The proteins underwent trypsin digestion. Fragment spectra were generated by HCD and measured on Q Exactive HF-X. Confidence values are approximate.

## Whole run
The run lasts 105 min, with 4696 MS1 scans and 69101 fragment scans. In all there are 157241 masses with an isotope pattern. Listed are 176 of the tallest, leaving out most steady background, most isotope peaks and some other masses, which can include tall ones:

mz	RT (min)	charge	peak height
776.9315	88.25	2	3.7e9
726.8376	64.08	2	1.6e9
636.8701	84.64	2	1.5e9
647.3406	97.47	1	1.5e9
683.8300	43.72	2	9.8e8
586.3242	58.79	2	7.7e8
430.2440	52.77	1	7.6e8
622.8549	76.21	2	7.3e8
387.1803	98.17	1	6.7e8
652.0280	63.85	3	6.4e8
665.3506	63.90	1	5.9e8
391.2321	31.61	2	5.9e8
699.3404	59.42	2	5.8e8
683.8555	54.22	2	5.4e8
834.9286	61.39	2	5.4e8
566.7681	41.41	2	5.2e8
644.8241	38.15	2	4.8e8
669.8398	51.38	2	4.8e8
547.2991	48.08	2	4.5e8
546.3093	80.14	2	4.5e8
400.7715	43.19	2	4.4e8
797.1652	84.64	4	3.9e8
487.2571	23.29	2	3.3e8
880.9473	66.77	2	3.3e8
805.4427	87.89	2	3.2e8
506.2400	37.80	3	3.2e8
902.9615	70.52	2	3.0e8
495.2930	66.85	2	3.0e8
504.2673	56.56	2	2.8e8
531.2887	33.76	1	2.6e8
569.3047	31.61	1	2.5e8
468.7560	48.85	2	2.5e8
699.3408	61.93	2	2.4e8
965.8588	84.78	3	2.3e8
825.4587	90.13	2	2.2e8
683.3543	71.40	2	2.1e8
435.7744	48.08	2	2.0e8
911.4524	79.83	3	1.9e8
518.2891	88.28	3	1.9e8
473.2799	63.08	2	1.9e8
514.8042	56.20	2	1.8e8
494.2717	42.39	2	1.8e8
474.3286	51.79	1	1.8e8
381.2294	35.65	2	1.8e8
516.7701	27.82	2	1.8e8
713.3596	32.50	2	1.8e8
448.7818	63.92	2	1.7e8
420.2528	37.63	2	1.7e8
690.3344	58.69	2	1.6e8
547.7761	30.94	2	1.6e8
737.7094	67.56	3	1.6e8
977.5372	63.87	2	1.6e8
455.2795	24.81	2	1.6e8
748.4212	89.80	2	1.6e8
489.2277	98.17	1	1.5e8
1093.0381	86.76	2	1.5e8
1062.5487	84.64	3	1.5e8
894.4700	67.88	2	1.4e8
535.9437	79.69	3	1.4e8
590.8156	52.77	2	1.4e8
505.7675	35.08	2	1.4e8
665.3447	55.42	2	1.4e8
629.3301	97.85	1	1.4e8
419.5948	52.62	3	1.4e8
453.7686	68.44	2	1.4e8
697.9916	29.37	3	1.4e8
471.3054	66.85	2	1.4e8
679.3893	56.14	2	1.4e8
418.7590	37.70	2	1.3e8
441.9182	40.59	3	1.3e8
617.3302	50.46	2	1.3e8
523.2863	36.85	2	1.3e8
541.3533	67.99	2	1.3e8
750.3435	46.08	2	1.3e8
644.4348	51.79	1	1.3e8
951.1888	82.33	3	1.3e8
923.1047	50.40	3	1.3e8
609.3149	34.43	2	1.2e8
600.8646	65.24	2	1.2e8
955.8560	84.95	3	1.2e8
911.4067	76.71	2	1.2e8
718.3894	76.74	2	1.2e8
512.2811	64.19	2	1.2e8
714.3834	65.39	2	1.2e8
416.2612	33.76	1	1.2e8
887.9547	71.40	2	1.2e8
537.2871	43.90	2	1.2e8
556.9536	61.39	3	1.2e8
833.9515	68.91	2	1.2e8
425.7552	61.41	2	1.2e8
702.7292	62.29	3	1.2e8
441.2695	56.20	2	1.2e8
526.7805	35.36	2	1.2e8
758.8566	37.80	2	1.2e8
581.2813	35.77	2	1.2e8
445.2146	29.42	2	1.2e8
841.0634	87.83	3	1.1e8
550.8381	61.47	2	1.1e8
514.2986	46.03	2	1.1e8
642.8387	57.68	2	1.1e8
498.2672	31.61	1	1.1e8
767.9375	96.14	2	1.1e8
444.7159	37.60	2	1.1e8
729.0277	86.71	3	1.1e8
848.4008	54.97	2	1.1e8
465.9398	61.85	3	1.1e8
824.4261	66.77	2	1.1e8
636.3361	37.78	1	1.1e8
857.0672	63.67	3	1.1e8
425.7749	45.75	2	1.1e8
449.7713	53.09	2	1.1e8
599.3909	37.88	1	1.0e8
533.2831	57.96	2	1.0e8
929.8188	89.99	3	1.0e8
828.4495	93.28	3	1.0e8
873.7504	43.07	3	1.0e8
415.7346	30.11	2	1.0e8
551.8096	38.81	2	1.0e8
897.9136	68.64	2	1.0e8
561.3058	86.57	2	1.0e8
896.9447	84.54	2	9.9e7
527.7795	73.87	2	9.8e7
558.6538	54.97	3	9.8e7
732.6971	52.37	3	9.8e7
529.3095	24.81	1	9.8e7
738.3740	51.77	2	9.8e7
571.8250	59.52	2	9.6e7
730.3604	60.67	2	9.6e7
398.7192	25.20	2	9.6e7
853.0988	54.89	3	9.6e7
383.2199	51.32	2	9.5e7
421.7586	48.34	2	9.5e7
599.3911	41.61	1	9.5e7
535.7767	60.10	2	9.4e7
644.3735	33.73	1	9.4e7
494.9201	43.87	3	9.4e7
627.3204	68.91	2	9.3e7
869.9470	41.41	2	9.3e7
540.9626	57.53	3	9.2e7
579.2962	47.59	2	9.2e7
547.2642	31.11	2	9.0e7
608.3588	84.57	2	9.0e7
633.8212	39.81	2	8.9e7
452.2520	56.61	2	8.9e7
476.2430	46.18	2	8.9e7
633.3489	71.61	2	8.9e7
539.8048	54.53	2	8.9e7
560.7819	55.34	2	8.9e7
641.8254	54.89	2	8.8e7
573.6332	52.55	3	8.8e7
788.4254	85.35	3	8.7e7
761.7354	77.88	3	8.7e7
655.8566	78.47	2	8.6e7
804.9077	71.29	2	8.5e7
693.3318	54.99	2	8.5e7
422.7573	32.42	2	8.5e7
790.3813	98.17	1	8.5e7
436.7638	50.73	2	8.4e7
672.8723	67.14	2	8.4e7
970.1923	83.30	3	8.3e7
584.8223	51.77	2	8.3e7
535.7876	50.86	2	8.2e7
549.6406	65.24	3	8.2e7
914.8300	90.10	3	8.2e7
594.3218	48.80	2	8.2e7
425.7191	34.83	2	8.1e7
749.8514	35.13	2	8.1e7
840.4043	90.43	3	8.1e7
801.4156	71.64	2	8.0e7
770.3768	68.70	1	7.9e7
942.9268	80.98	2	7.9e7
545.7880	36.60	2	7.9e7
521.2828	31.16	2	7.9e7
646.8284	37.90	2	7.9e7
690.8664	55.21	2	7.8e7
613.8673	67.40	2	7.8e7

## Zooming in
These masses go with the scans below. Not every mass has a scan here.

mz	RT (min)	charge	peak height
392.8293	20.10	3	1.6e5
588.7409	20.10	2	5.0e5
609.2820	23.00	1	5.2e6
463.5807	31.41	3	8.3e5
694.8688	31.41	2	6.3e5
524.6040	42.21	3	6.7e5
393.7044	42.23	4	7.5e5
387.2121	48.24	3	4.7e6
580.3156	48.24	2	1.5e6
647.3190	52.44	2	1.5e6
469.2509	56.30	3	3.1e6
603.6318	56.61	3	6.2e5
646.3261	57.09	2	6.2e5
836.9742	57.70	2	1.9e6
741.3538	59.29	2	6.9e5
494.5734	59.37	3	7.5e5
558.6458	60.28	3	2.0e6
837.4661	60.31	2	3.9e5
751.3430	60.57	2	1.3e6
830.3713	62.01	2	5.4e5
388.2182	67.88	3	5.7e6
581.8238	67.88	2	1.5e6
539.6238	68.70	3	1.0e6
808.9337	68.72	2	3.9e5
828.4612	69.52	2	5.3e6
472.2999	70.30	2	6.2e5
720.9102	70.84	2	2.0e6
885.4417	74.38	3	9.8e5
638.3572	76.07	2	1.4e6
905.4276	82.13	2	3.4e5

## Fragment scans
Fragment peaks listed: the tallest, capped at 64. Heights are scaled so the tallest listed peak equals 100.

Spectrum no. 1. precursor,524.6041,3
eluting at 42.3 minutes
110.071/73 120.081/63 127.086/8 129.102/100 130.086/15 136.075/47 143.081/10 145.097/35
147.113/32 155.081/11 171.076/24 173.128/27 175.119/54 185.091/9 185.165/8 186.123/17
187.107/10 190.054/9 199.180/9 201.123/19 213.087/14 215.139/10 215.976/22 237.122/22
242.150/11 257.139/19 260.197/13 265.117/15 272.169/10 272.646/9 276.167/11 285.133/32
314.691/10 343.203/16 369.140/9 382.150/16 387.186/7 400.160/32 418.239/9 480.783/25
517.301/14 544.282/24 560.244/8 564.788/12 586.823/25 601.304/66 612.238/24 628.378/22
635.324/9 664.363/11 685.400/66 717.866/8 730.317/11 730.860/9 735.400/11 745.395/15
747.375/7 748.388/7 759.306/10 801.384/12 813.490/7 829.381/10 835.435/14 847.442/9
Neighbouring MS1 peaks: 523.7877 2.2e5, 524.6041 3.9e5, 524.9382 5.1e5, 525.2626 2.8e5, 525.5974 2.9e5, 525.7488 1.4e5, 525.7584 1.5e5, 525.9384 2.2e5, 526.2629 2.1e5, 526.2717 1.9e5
Assignments: nothing assigned
ID: no reliable match

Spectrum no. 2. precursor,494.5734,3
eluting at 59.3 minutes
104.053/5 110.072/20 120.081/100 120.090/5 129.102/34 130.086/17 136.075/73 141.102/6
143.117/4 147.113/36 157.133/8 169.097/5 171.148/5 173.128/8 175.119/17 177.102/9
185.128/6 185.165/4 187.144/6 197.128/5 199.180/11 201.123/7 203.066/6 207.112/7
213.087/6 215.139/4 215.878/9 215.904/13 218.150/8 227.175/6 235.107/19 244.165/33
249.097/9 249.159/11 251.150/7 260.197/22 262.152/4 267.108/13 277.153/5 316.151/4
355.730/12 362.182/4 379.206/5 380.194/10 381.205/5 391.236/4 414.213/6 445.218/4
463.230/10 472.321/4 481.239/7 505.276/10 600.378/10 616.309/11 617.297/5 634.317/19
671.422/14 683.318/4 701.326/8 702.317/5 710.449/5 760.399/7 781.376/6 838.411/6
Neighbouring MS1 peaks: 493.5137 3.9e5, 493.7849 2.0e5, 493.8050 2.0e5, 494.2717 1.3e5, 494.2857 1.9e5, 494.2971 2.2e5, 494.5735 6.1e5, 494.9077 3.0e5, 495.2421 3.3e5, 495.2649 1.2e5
Assignments: 147.113 (y1), 244.165 (y2), 391.236 (y3), 505.276 (y4), 634.317 (y5), 781.376 (y6), 838.411 (y7), 267.108 (b2), 380.194 (b3), 481.239 (b4), 701.326 (b6), 129.102 (y1-H2O), 130.086 (y1-NH3), 616.309 (y5-H2O), 617.297 (y5-NH3), 249.097 (b2-H2O), 362.182 (b3-H2O), 463.230 (b4-H2O), 683.318 (b6-H2O), 187.144 (int IT-CO), 197.128 (int IT-H2O), 215.139 (int IT), 251.150 (int HI), 110.072 (imm H), 120.081 (imm F), 136.075 (imm Y)
ID: EHITYGFENFPK, 0.99

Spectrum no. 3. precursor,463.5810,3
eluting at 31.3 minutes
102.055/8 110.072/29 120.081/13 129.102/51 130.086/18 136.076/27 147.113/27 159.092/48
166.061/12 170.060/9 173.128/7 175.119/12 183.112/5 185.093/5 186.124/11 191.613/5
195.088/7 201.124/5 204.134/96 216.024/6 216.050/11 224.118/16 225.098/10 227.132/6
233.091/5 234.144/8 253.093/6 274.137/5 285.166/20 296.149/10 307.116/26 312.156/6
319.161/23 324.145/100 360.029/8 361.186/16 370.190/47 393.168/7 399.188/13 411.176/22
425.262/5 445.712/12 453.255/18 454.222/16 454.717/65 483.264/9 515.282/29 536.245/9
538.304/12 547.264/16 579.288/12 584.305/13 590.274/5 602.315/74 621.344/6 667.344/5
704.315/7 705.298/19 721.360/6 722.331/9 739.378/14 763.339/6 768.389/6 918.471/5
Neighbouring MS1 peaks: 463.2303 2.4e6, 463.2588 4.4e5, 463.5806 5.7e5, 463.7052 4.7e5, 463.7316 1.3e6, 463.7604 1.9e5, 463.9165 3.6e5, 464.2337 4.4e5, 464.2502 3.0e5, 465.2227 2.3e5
Assignments: 175.119 (y1), 538.304 (y4), 667.344 (y5), 768.389 (y6), 285.166 (b2), 191.613 (b3^2), 453.255 (b4), 227.132 (b4^2), 621.344 (b6), 918.471 (y8-H2O), 425.262 (a4), 102.055 (imm E), 136.076 (imm Y)
ID: RQPAPATETVYR, 0.90

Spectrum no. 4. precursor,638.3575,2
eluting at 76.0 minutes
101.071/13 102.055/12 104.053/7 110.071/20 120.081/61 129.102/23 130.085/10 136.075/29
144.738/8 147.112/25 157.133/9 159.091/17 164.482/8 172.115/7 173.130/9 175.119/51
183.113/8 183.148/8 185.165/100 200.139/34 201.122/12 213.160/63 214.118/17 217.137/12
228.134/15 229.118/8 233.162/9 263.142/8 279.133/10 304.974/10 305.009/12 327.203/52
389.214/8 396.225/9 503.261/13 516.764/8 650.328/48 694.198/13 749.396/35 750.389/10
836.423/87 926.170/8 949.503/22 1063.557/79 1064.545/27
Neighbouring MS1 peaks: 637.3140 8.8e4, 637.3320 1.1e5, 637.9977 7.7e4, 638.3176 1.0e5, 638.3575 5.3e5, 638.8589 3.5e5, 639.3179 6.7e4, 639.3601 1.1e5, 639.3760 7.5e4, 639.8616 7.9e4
Assignments: 175.119 (y1), 389.214 (y3), 503.261 (y4), 650.328 (y5), 749.396 (y6), 836.423 (y7), 949.503 (y8), 1063.557 (y9), 213.160 (b2), 327.203 (b3), 185.165 (a2), 173.130 (int LS-CO), 183.113 (int LS-H2O), 200.139 (int NL-CO), 201.122 (int LS), 214.118 (int VN), 228.134 (int NL), 120.081 (imm F)
ID: LVNLSVFNVDR, 0.99

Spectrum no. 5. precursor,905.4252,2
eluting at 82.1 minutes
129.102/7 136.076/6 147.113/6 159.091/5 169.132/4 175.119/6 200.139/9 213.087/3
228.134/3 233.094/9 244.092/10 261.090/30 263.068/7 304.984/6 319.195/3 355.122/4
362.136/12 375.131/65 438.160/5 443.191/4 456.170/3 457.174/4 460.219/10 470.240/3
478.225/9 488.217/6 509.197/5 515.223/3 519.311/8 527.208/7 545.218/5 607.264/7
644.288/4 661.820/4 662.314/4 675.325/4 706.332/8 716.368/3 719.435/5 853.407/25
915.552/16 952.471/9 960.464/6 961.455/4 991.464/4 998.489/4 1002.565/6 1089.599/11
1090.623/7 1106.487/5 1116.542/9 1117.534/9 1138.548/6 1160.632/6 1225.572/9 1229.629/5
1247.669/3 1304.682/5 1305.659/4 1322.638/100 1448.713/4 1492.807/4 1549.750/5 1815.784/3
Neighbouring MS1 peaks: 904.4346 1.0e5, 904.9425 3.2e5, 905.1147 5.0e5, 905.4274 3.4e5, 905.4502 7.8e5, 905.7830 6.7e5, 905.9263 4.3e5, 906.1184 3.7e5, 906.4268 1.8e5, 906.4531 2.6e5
Assignments: 175.119 (y1), 478.225 (y4), 607.264 (y5), 706.332 (y6), 853.407 (y7), 952.471 (y8), 1138.548 (y9), 1225.572 (y10), 1322.638 (y11), 661.820 (y11^2), 1549.750 (y13), 261.090 (b2), 375.131 (b3), 488.217 (b4), 460.219 (y4-H2O), 233.094 (a2), 200.139 (int NL-CO), 228.134 (int NL), 244.092 (int EN), 470.240 (int PSWV), 159.091 (imm W)
ID: MENLPSWVFVESSER, 0.99

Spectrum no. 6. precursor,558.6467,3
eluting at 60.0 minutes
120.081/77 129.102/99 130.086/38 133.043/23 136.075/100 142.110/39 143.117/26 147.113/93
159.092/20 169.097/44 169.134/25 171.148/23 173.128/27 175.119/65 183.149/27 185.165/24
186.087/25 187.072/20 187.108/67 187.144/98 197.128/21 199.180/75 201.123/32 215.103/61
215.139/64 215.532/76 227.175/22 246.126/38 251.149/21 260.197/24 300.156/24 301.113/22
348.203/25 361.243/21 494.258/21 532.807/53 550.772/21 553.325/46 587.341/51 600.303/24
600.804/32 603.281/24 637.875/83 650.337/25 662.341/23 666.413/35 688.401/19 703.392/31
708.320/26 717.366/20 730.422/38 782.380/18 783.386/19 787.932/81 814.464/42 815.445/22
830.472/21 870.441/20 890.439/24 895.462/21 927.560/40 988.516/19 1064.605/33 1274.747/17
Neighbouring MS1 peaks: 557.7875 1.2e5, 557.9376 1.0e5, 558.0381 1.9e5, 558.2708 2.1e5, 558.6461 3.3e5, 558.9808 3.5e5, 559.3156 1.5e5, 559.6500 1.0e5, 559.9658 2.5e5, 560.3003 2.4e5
Assignments: 147.113 (y1), 260.197 (y2), 361.243 (y3), 587.341 (y5), 814.464 (y7), 927.560 (y8), 1064.605 (y9), 532.807 (y9^2), 1274.747 (y11), 637.875 (y11^2), 730.422 (y13^2), 787.932 (y14^2), 215.103 (b2), 129.102 (y1-H2O), 130.086 (y1-NH3), 187.108 (a2), 301.113 (int N(deam)GQ), 348.203 (int PLH)
ID: VN(deam)GQPLHLVQPETLK, 0.99

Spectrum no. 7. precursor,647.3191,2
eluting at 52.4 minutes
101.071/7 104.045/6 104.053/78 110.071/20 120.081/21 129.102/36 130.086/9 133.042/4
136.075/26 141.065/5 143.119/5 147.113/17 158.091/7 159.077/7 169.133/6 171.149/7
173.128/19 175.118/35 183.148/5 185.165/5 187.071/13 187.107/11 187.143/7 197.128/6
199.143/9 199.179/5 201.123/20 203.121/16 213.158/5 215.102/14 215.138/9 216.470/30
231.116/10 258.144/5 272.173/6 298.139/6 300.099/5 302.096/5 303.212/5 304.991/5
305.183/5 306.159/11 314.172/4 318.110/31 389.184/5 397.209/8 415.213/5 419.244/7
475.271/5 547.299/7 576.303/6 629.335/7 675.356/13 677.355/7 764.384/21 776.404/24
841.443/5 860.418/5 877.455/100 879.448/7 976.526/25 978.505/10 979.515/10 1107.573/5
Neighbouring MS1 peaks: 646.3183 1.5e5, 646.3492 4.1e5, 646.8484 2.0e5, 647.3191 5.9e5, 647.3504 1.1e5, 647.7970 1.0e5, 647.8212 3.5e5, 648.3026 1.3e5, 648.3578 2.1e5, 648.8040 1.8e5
Assignments: 175.118 (y1), 306.159 (y2), 419.244 (y3), 547.299 (y4), 675.356 (y5), 776.404 (y6), 877.455 (y7), 976.526 (y8), 1107.573 (y9), 187.071 (b2), 318.110 (b3), 158.091 (y1-NH3), 860.418 (y7-NH3), 300.099 (b3-H2O), 159.077 (a2), 173.128 (int VT-CO), 201.123 (int VT), 203.121 (int MV-CO), 231.116 (int MV), 101.071 (imm Q), 104.053 (imm M)
ID: ADMVTTQQLMR, 0.99

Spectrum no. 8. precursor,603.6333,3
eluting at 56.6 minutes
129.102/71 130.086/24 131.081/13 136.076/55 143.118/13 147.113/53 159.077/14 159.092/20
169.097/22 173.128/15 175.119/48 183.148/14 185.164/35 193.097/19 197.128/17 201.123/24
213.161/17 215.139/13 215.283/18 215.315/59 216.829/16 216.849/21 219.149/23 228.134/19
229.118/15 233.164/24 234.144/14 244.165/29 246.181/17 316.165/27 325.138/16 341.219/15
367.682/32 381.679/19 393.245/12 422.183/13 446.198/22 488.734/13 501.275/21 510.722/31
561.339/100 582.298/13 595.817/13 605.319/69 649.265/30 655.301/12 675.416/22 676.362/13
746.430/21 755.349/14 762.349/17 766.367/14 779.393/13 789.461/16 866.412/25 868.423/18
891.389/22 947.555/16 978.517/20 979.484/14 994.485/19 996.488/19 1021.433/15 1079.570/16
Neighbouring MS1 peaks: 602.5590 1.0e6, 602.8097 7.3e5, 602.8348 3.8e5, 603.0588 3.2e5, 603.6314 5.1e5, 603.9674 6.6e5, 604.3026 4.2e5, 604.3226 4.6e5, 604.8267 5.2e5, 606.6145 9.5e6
Assignments: nothing assigned
ID: none found

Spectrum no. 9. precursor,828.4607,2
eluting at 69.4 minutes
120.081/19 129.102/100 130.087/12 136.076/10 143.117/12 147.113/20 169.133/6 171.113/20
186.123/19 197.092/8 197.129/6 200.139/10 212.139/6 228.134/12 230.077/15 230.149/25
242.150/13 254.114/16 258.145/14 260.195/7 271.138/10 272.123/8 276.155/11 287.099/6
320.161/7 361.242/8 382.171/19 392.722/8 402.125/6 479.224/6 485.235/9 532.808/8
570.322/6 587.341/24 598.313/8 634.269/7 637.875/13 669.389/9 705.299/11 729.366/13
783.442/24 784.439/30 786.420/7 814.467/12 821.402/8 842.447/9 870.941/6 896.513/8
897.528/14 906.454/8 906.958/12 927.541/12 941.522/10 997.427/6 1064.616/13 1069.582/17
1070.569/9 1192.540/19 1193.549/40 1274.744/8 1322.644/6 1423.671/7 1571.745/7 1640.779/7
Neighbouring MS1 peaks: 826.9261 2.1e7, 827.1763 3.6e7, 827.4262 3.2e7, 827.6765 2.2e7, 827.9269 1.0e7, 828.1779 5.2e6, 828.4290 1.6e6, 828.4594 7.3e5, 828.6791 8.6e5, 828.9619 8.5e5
Compared with scan 6, this peptide measures about 18.01 Da lighter. The peaks in common include that scan's y3, y5, y7, y8, y9, y9^2, y11 and y11^2. Moved by the same mass: scan 6's b2 to 197.092.
Assignments: 147.113 (y1), 260.195 (y2), 361.242 (y3), 587.341 (y5), 814.467 (y7), 927.541 (y8), 1064.616 (y9), 532.808 (y9^2), 1274.744 (y11), 637.875 (y11^2), 197.092 (b2), 254.114 (b3), 382.171 (b4), 479.224 (b5), 729.366 (b7), 842.447 (b8), 941.522 (b9), 1069.582 (b10), 129.102 (y1-H2O), 130.087 (y1-NH3), 570.322 (y5-NH3)
ID: VN(-nh3)GQPLHLVQPETLK, 0.65; or VNGQ(-nh3)PLHLVQPETLK, 0.05

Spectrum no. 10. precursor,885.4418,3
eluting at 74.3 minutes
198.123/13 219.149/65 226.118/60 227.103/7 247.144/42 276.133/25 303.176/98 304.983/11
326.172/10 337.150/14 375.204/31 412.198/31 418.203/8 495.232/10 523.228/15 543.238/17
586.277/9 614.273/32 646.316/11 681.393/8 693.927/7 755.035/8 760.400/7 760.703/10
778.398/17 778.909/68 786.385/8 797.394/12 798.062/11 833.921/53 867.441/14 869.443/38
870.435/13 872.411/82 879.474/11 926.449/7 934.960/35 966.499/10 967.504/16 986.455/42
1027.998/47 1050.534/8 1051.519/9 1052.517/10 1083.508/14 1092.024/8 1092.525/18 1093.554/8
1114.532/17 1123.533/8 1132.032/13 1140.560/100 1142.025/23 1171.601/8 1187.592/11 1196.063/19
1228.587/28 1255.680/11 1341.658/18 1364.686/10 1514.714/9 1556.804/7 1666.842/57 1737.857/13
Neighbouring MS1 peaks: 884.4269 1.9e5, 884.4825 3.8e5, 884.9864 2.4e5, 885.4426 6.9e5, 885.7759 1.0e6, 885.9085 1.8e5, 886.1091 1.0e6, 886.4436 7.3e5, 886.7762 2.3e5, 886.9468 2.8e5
Assignments: 303.176 (y2), 418.203 (y3), 646.316 (y5), 872.411 (y7), 986.455 (y8), 1114.532 (y9), 1228.587 (y10), 1341.658 (y11), 1666.842 (y14), 833.921 (y14^2), 1737.857 (y15), 869.443 (y15^2), 934.960 (y16^2), 1027.998 (y17^2), 1092.024 (y18^2), 1140.560 (y19^2), 760.703 (y19^3), 247.144 (b2), 375.204 (b3), 786.385 (b6), 926.449 (y16-NH3^2), 1083.508 (y18-NH3^2), 1132.032 (y19-NH3^2), 1196.063 (y20-NH3^2), 219.149 (a2), 198.123 (int QP-CO), 226.118 (int QP), 227.103 (int PE), 276.133 (int FQ), 326.172 (int PEV), 412.198 (int PQW), 543.238 (int PQWM), 614.273 (int PQWMA), 681.393 (int PEVLNK), 1092.525 (y18^2 iso1)
ID: VFQPQWMAPEVLNKNPEEVDQR, 0.99

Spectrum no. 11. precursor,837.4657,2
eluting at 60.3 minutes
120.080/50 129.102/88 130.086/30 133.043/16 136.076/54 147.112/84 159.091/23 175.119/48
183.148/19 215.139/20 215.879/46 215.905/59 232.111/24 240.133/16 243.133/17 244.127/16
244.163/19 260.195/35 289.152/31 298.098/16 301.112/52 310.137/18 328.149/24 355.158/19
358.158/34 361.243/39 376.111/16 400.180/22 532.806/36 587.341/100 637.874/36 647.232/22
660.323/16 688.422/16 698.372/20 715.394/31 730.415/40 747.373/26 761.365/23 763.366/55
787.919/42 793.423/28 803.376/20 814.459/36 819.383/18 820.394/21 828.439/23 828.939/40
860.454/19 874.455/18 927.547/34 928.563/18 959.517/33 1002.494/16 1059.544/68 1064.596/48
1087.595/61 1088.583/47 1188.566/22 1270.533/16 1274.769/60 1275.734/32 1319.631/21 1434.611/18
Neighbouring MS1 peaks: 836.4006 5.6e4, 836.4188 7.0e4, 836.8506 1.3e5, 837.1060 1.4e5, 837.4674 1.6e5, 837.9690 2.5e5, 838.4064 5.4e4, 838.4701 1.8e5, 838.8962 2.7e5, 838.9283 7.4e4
The same neutral mass as scan 6, at another charge and at about the same time. Recurring here: scan 6's y5, y7, y8, y9, y9^2, y11^2, y13^2 and y14^2.
Assignments: 147.112 (y1), 260.195 (y2), 361.243 (y3), 587.341 (y5), 715.394 (y6), 814.459 (y7), 927.547 (y8), 1064.596 (y9), 532.806 (y9^2), 637.874 (y11^2), 730.415 (y13^2), 787.919 (y14^2), 400.180 (b4), 747.373 (b7), 860.454 (b8), 959.517 (b9), 1087.595 (b10), 129.102 (y1-H2O), 130.086 (y1-NH3), 698.372 (y6-NH3), 244.127 (a3), 828.939 (parent-NH3^2), 215.139 (int TL), 301.112 (int N(deam)GQ), 310.137 (int PET-H2O), 328.149 (int PET), 355.158 (int QPE)
ID: VN(deam)GQPLHLVQPETLK, 0.99

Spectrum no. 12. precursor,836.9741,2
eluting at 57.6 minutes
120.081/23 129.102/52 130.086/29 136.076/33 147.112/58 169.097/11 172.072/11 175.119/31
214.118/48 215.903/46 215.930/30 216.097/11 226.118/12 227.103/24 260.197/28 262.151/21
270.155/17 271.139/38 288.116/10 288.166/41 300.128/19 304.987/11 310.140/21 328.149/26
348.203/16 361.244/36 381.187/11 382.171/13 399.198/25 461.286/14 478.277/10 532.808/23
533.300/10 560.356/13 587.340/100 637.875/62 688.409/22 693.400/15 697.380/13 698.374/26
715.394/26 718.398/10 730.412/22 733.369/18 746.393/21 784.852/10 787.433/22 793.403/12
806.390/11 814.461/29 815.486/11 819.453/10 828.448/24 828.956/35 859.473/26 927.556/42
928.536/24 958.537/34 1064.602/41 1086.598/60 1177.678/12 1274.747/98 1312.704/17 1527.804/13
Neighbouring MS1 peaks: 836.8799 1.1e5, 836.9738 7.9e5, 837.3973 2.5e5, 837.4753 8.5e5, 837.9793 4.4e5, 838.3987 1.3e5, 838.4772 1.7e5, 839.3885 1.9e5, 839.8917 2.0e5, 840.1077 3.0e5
Against scan 11, this peptide measures about 0.98 Da lighter. The peaks in common include that scan's y5, y6, y7, y8, y9, y9^2, y11^2 and y13^2. Moved by the same mass: scan 11's b4 to 399.198, b7 to 746.393, b8 to 859.473, b9 to 958.537, b10 to 1086.598.
Assignments: 147.112 (y1), 260.197 (y2), 361.244 (y3), 587.340 (y5), 715.394 (y6), 814.461 (y7), 927.556 (y8), 1064.602 (y9), 532.808 (y9^2), 1177.678 (y10), 1274.747 (y11), 637.875 (y11^2), 730.412 (y13^2), 787.433 (y14^2), 214.118 (b2), 271.139 (b3), 399.198 (b4), 746.393 (b7), 859.473 (b8), 958.537 (b9), 1086.598 (b10), 1312.704 (b12), 129.102 (y1-H2O), 130.086 (y1-NH3), 697.380 (y6-H2O), 698.374 (y6-NH3), 693.400 (y12-NH3^2), 381.187 (b4-H2O), 382.171 (b4-NH3), 718.398 (a7), 828.448 (parent-NH3^2), 172.072 (int NG), 226.118 (int QP), 227.103 (int PE), 300.128 (int NGQ), 310.140 (int PET-H2O), 328.149 (int PET), 348.203 (int PLH), 461.286 (int PLHL), 478.277 (int HLVQ), 560.356 (int PLHLV), 688.409 (int PLHLVQ), 828.956 (parent-NH3^2 iso1)
ID: VNGQPLHLVQPETLK, 0.99

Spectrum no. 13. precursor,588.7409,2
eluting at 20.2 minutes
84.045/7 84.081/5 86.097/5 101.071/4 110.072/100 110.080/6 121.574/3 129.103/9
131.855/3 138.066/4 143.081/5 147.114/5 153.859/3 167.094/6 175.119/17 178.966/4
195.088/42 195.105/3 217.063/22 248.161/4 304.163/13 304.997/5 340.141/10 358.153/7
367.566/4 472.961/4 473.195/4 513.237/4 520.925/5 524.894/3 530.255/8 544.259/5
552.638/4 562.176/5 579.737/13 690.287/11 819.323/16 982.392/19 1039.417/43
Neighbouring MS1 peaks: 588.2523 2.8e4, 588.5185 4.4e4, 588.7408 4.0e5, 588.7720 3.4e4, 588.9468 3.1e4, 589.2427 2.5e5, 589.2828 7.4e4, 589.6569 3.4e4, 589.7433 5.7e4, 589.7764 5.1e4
Assignments: 175.119 (y1), 304.163 (y2), 530.255 (y4), 690.287 (y5), 819.323 (y6), 982.392 (y7), 1039.417 (y8), 195.088 (b2), 358.153 (b3), 513.237 (y4-NH3), 340.141 (b3-H2O), 167.094 (a2), 579.737 (parent-H2O^2), 84.045 (imm E-H2O), 110.072 (imm H)
ID: HGYEC(cam)PEER, 0.99

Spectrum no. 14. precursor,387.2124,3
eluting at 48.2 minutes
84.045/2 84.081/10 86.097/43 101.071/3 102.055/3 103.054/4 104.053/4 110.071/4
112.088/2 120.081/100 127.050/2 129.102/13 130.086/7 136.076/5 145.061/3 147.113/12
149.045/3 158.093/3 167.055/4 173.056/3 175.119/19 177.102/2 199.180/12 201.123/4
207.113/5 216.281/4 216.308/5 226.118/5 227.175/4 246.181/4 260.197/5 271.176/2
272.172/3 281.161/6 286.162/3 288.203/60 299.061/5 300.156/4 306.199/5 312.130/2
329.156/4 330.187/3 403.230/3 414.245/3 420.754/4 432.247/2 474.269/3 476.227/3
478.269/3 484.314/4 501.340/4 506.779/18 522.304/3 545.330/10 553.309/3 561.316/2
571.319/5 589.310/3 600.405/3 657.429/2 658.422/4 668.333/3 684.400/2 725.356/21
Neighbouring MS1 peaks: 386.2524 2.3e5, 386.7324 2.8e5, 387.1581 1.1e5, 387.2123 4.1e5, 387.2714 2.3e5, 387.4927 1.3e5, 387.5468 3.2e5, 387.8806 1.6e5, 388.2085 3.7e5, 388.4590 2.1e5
Assignments: 175.119 (y1), 288.203 (y2), 403.230 (y3), 474.269 (y4), 571.319 (y5), 286.162 (y5^2), 684.400 (y6), 420.754 (y7^2), 478.269 (y8^2), 506.779 (y9^2), 476.227 (b4), 589.310 (b5), 158.093 (y1-NH3), 271.176 (y2-NH3), 553.309 (y5-H2O), 177.102 (a2), 561.316 (a5), 145.061 (int GD-CO), 173.056 (int GD), 300.156 (int ADL), 329.156 (int GDR), 86.097 (imm L/I), 112.088 (imm R-NH3), 120.081 (imm F)
ID: FGDRLPADLR, 0.99

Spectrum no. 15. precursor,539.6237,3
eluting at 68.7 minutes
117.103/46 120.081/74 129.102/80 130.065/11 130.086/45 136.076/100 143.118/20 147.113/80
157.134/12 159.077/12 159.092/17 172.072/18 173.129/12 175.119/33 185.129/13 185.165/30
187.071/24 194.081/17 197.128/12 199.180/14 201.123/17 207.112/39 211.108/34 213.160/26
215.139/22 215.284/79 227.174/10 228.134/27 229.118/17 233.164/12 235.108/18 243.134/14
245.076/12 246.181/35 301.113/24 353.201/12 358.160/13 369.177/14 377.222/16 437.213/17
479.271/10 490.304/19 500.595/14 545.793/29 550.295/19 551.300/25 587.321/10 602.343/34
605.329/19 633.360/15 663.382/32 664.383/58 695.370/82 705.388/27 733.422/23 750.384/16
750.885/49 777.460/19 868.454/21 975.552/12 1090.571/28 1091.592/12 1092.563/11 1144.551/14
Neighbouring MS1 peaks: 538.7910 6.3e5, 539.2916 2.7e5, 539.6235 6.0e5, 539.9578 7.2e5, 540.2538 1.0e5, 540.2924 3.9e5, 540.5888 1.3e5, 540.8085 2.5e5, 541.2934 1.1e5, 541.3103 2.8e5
Assignments: 147.113 (y1), 246.181 (y2), 377.222 (y3), 490.304 (y4), 605.329 (y5), 733.422 (y6), 975.552 (y8), 1090.571 (y9), 545.793 (y9^2), 602.343 (y10^2), 695.370 (y12^2), 228.134 (b2), 129.102 (y1-H2O), 130.086 (y1-NH3), 587.321 (y5-H2O), 479.271 (y8-H2O^2), 750.384 (y13-H2O^2), 750.885 (y13-NH3^2), 211.108 (b2-NH3), 358.160 (int EID)
ID: VQGEIDELKDIMVK, 0.99

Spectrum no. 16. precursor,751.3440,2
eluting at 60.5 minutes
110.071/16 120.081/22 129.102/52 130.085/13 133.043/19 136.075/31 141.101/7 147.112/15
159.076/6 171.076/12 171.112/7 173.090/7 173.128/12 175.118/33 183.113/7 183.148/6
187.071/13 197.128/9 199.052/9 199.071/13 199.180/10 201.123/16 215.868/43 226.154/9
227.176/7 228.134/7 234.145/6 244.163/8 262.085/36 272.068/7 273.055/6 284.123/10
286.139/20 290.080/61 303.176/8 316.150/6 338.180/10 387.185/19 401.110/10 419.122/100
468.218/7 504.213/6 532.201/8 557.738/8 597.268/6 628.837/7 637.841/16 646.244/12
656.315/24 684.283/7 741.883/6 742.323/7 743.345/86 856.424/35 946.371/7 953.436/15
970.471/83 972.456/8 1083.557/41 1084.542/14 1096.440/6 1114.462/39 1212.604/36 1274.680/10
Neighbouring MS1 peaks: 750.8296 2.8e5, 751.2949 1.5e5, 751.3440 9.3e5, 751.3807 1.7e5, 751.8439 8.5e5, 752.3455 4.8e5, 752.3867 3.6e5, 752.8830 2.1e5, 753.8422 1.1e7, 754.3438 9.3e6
Assignments: 175.118 (y1), 338.180 (y2), 656.315 (y5), 743.345 (y6), 856.424 (y7), 970.471 (y8), 1083.557 (y9), 1212.604 (y10), 290.080 (b2), 419.122 (b3), 532.201 (b4), 646.244 (b5), 468.218 (y3-NH3), 953.436 (y8-NH3), 272.068 (b2-H2O), 401.110 (b3-H2O), 133.043 (a1), 262.085 (a2), 504.213 (a4), 742.323 (parent-H2O^2), 173.128 (int IS-CO), 183.113 (int IS-H2O), 201.123 (int IS), 228.134 (int IN), 120.081 (imm F), 136.075 (imm Y)
ID: C(cam)EQ(deam)INISGNFYR, 0.99

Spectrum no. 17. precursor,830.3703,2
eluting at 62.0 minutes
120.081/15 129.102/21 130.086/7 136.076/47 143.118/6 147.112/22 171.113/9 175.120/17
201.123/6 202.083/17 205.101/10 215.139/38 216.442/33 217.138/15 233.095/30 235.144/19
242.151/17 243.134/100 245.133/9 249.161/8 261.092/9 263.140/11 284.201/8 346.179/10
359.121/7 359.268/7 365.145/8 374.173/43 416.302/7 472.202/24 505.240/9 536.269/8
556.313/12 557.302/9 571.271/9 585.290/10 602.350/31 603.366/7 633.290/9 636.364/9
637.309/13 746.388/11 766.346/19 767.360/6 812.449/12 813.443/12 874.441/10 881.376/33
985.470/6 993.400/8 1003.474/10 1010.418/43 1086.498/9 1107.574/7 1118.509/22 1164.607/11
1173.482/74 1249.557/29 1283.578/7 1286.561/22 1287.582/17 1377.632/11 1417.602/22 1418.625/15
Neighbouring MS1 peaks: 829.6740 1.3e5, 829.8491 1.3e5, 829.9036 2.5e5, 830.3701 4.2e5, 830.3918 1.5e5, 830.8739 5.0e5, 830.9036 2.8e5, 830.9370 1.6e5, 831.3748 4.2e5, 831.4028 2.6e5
Assignments: 175.120 (y1), 637.309 (y5), 766.346 (y6), 881.376 (y7), 1010.418 (y8), 1173.482 (y9), 1286.561 (y10), 1417.602 (y11), 243.134 (b2), 374.173 (b3), 993.400 (y8-NH3), 215.139 (a2), 346.179 (a3), 202.083 (int NS), 217.138 (int ML-CO), 233.095 (int EM-CO), 245.133 (int ML), 261.092 (int EM), 359.121 (int DEN), 120.081 (imm F), 136.076 (imm Y)
ID: IEMLYEDENFNSR, 0.99

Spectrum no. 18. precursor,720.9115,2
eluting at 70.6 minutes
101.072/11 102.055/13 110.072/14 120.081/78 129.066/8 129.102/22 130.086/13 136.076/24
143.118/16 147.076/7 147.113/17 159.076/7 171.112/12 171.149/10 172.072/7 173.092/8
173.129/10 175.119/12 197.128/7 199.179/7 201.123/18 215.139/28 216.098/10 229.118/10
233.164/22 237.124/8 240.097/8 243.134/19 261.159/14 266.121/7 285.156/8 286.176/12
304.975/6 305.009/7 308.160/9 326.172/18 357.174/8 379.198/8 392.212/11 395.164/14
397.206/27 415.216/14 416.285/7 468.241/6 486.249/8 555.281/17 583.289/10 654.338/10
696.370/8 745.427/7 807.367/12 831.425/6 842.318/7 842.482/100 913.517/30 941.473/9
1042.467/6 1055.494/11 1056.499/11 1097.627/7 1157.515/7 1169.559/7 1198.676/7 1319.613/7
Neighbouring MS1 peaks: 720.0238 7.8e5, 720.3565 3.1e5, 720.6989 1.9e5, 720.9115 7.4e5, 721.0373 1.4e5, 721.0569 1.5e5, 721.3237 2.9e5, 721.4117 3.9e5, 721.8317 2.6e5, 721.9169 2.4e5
Assignments: 147.113 (y1), 745.427 (y6), 842.482 (y7), 913.517 (y8), 1097.627 (y10), 1198.676 (y11), 243.134 (b2), 415.216 (b4), 129.102 (y1-H2O), 130.086 (y1-NH3), 326.172 (b3-H2O), 397.206 (b4-H2O), 102.055 (a1), 215.139 (a2), 286.176 (int ITA), 583.289 (int PPEMK), 696.370 (int PPEMKI)
ID: EITALAPPEMKIK, 0.99

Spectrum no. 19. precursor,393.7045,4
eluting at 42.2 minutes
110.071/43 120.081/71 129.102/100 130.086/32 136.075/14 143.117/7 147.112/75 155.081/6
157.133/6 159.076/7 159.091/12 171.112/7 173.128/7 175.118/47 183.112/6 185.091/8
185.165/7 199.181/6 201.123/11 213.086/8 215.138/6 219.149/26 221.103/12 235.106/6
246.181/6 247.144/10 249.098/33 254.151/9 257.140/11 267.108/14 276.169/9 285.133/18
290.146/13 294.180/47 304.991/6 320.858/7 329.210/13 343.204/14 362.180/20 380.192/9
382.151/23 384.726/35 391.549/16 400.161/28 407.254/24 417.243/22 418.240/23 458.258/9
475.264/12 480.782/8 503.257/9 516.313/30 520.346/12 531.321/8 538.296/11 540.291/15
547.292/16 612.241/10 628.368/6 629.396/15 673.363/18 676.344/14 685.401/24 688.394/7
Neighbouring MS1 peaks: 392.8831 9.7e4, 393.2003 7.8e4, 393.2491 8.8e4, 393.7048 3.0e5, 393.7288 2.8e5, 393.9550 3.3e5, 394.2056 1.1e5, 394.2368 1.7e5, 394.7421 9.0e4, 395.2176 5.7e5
Assignments: 175.118 (y1), 290.146 (y2), 531.321 (y4), 628.368 (y5), 685.401 (y6), 343.204 (y6^2), 407.254 (y7^2), 480.782 (y8^2), 320.858 (y8^3), 538.296 (y9^2), 391.549 (y10^3), 285.133 (b2), 400.161 (b3), 612.241 (b5), 382.151 (b3-H2O), 257.140 (a2), 254.151 (int GPV), 110.071 (imm H), 120.081 (imm F)
ID: HFDPDFKGPVK(me)DR, 0.45; or HFDPDFKGPVKD(me)R, 0.15

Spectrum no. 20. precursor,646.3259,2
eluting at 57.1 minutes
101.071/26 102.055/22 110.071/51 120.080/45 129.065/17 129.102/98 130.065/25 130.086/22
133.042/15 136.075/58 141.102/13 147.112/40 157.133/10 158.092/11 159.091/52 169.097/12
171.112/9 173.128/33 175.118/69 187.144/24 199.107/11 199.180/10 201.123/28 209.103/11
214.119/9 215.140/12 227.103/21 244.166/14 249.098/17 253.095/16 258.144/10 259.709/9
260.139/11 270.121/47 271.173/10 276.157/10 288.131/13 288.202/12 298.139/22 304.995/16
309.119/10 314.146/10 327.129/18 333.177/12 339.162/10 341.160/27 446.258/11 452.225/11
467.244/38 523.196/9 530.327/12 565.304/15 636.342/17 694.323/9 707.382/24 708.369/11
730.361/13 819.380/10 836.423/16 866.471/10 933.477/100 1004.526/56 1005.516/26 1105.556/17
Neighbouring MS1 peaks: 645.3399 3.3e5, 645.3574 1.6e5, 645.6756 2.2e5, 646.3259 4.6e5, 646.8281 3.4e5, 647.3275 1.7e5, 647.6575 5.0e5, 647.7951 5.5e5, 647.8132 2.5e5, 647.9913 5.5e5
Assignments: 175.118 (y1), 452.225 (y3), 565.304 (y4), 636.342 (y5), 707.382 (y6), 836.423 (y7), 933.477 (y8), 467.244 (y8^2), 1004.526 (y9), 1105.556 (y10), 288.131 (b2), 158.092 (y1-NH3), 270.121 (b2-H2O), 341.160 (b3-H2O), 260.139 (a2), 141.102 (int AP-CO), 169.097 (int AP), 199.107 (int PE-CO), 227.103 (int PE), 298.139 (int APE), 102.055 (imm E), 136.075 (imm Y), 159.091 (imm W)
ID: WTAPEAALYNR, 0.99

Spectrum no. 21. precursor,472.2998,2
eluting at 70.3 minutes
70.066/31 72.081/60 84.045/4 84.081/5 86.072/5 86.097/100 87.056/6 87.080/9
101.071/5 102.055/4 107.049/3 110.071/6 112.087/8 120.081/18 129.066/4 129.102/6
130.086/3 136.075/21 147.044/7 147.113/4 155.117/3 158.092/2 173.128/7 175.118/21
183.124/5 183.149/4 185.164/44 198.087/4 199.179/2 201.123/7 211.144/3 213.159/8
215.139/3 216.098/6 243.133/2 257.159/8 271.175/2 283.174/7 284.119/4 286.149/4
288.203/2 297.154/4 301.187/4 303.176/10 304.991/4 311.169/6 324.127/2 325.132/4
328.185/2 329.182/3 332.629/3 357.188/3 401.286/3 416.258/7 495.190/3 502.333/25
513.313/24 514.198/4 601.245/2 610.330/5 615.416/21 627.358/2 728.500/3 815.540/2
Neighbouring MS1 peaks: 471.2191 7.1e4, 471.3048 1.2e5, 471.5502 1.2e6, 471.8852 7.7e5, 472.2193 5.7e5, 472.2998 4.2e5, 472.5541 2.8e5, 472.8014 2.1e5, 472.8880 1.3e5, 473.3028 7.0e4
Assignments: 175.118 (y1), 288.203 (y2), 401.286 (y3), 502.333 (y4), 615.416 (y5), 728.500 (y6), 815.540 (y7), 129.066 (b2), 216.098 (b3), 329.182 (b4), 158.092 (y1-NH3), 271.175 (y2-NH3), 198.087 (b3-H2O), 311.169 (b4-H2O), 101.071 (a2), 301.187 (a4), 86.097 (imm L/I), 112.087 (imm R-NH3)
ID: AGSLITILR, 0.99

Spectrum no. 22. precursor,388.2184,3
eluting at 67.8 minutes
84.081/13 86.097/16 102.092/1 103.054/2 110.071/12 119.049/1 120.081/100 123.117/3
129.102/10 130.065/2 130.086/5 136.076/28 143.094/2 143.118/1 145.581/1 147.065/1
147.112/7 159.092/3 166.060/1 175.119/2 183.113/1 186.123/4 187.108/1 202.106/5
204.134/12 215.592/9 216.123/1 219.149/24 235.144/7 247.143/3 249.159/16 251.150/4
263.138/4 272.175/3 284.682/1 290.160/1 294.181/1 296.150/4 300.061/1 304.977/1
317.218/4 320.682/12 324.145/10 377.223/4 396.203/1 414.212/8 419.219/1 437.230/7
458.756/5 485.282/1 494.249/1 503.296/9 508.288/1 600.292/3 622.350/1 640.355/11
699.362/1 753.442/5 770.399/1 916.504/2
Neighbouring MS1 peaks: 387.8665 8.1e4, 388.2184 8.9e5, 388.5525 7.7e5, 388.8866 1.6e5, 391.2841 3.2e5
Assignments: 147.112 (y1), 204.134 (y2), 317.218 (y3), 503.296 (y4), 640.355 (y5), 320.682 (y5^2), 753.442 (y6), 377.223 (y6^2), 916.504 (y7), 458.756 (y7^2), 508.288 (y8^2), 247.143 (b2), 129.102 (y1-H2O), 130.086 (y1-NH3), 186.123 (y2-H2O), 187.108 (y2-NH3), 219.149 (a2), 235.144 (int VY-CO), 251.150 (int IH), 263.138 (int VY), 296.150 (int HW-CO), 324.145 (int HW), 414.212 (int YIH), 437.230 (int IHW), 494.249 (int HWIG), 600.292 (int YIHW), 84.081 (imm K-NH3), 86.097 (imm L/I), 110.071 (imm H), 120.081 (imm F), 136.076 (imm Y), 159.092 (imm W)
ID: FVYIHWIGK, 0.99

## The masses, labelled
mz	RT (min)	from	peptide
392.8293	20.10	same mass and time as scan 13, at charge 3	HGYEC(cam)PEER
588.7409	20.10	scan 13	HGYEC(cam)PEER
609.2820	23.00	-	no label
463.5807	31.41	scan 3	RQPAPATETVYR
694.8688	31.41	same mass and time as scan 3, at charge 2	RQPAPATETVYR
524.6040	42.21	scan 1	no label
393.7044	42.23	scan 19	HFDPDFKGPVK(me)DR (only a guess)
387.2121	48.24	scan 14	FGDRLPADLR
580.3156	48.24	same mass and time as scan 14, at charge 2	FGDRLPADLR
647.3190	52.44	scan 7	ADMVTTQQLMR
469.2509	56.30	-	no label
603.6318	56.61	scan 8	no label
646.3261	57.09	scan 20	WTAPEAALYNR
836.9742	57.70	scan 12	VNGQPLHLVQPETLK
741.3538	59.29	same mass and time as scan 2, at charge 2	EHITYGFENFPK
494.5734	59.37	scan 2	EHITYGFENFPK
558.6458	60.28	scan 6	VN(deam)GQPLHLVQPETLK
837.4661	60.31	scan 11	VN(deam)GQPLHLVQPETLK
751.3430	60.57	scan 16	C(cam)EQ(deam)INISGNFYR
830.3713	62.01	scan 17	IEMLYEDENFNSR
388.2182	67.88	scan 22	FVYIHWIGK
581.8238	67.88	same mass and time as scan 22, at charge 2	FVYIHWIGK
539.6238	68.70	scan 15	VQGEIDELKDIMVK
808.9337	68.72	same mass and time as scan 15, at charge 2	VQGEIDELKDIMVK
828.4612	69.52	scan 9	VN(-nh3)GQPLHLVQPETLK (uncertain)
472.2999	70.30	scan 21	AGSLITILR
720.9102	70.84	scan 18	EITALAPPEMKIK
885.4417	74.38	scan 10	VFQPQWMAPEVLNKNPEEVDQR
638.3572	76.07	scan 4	LVNLSVFNVDR
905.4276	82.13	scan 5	MENLPSWVFVESSER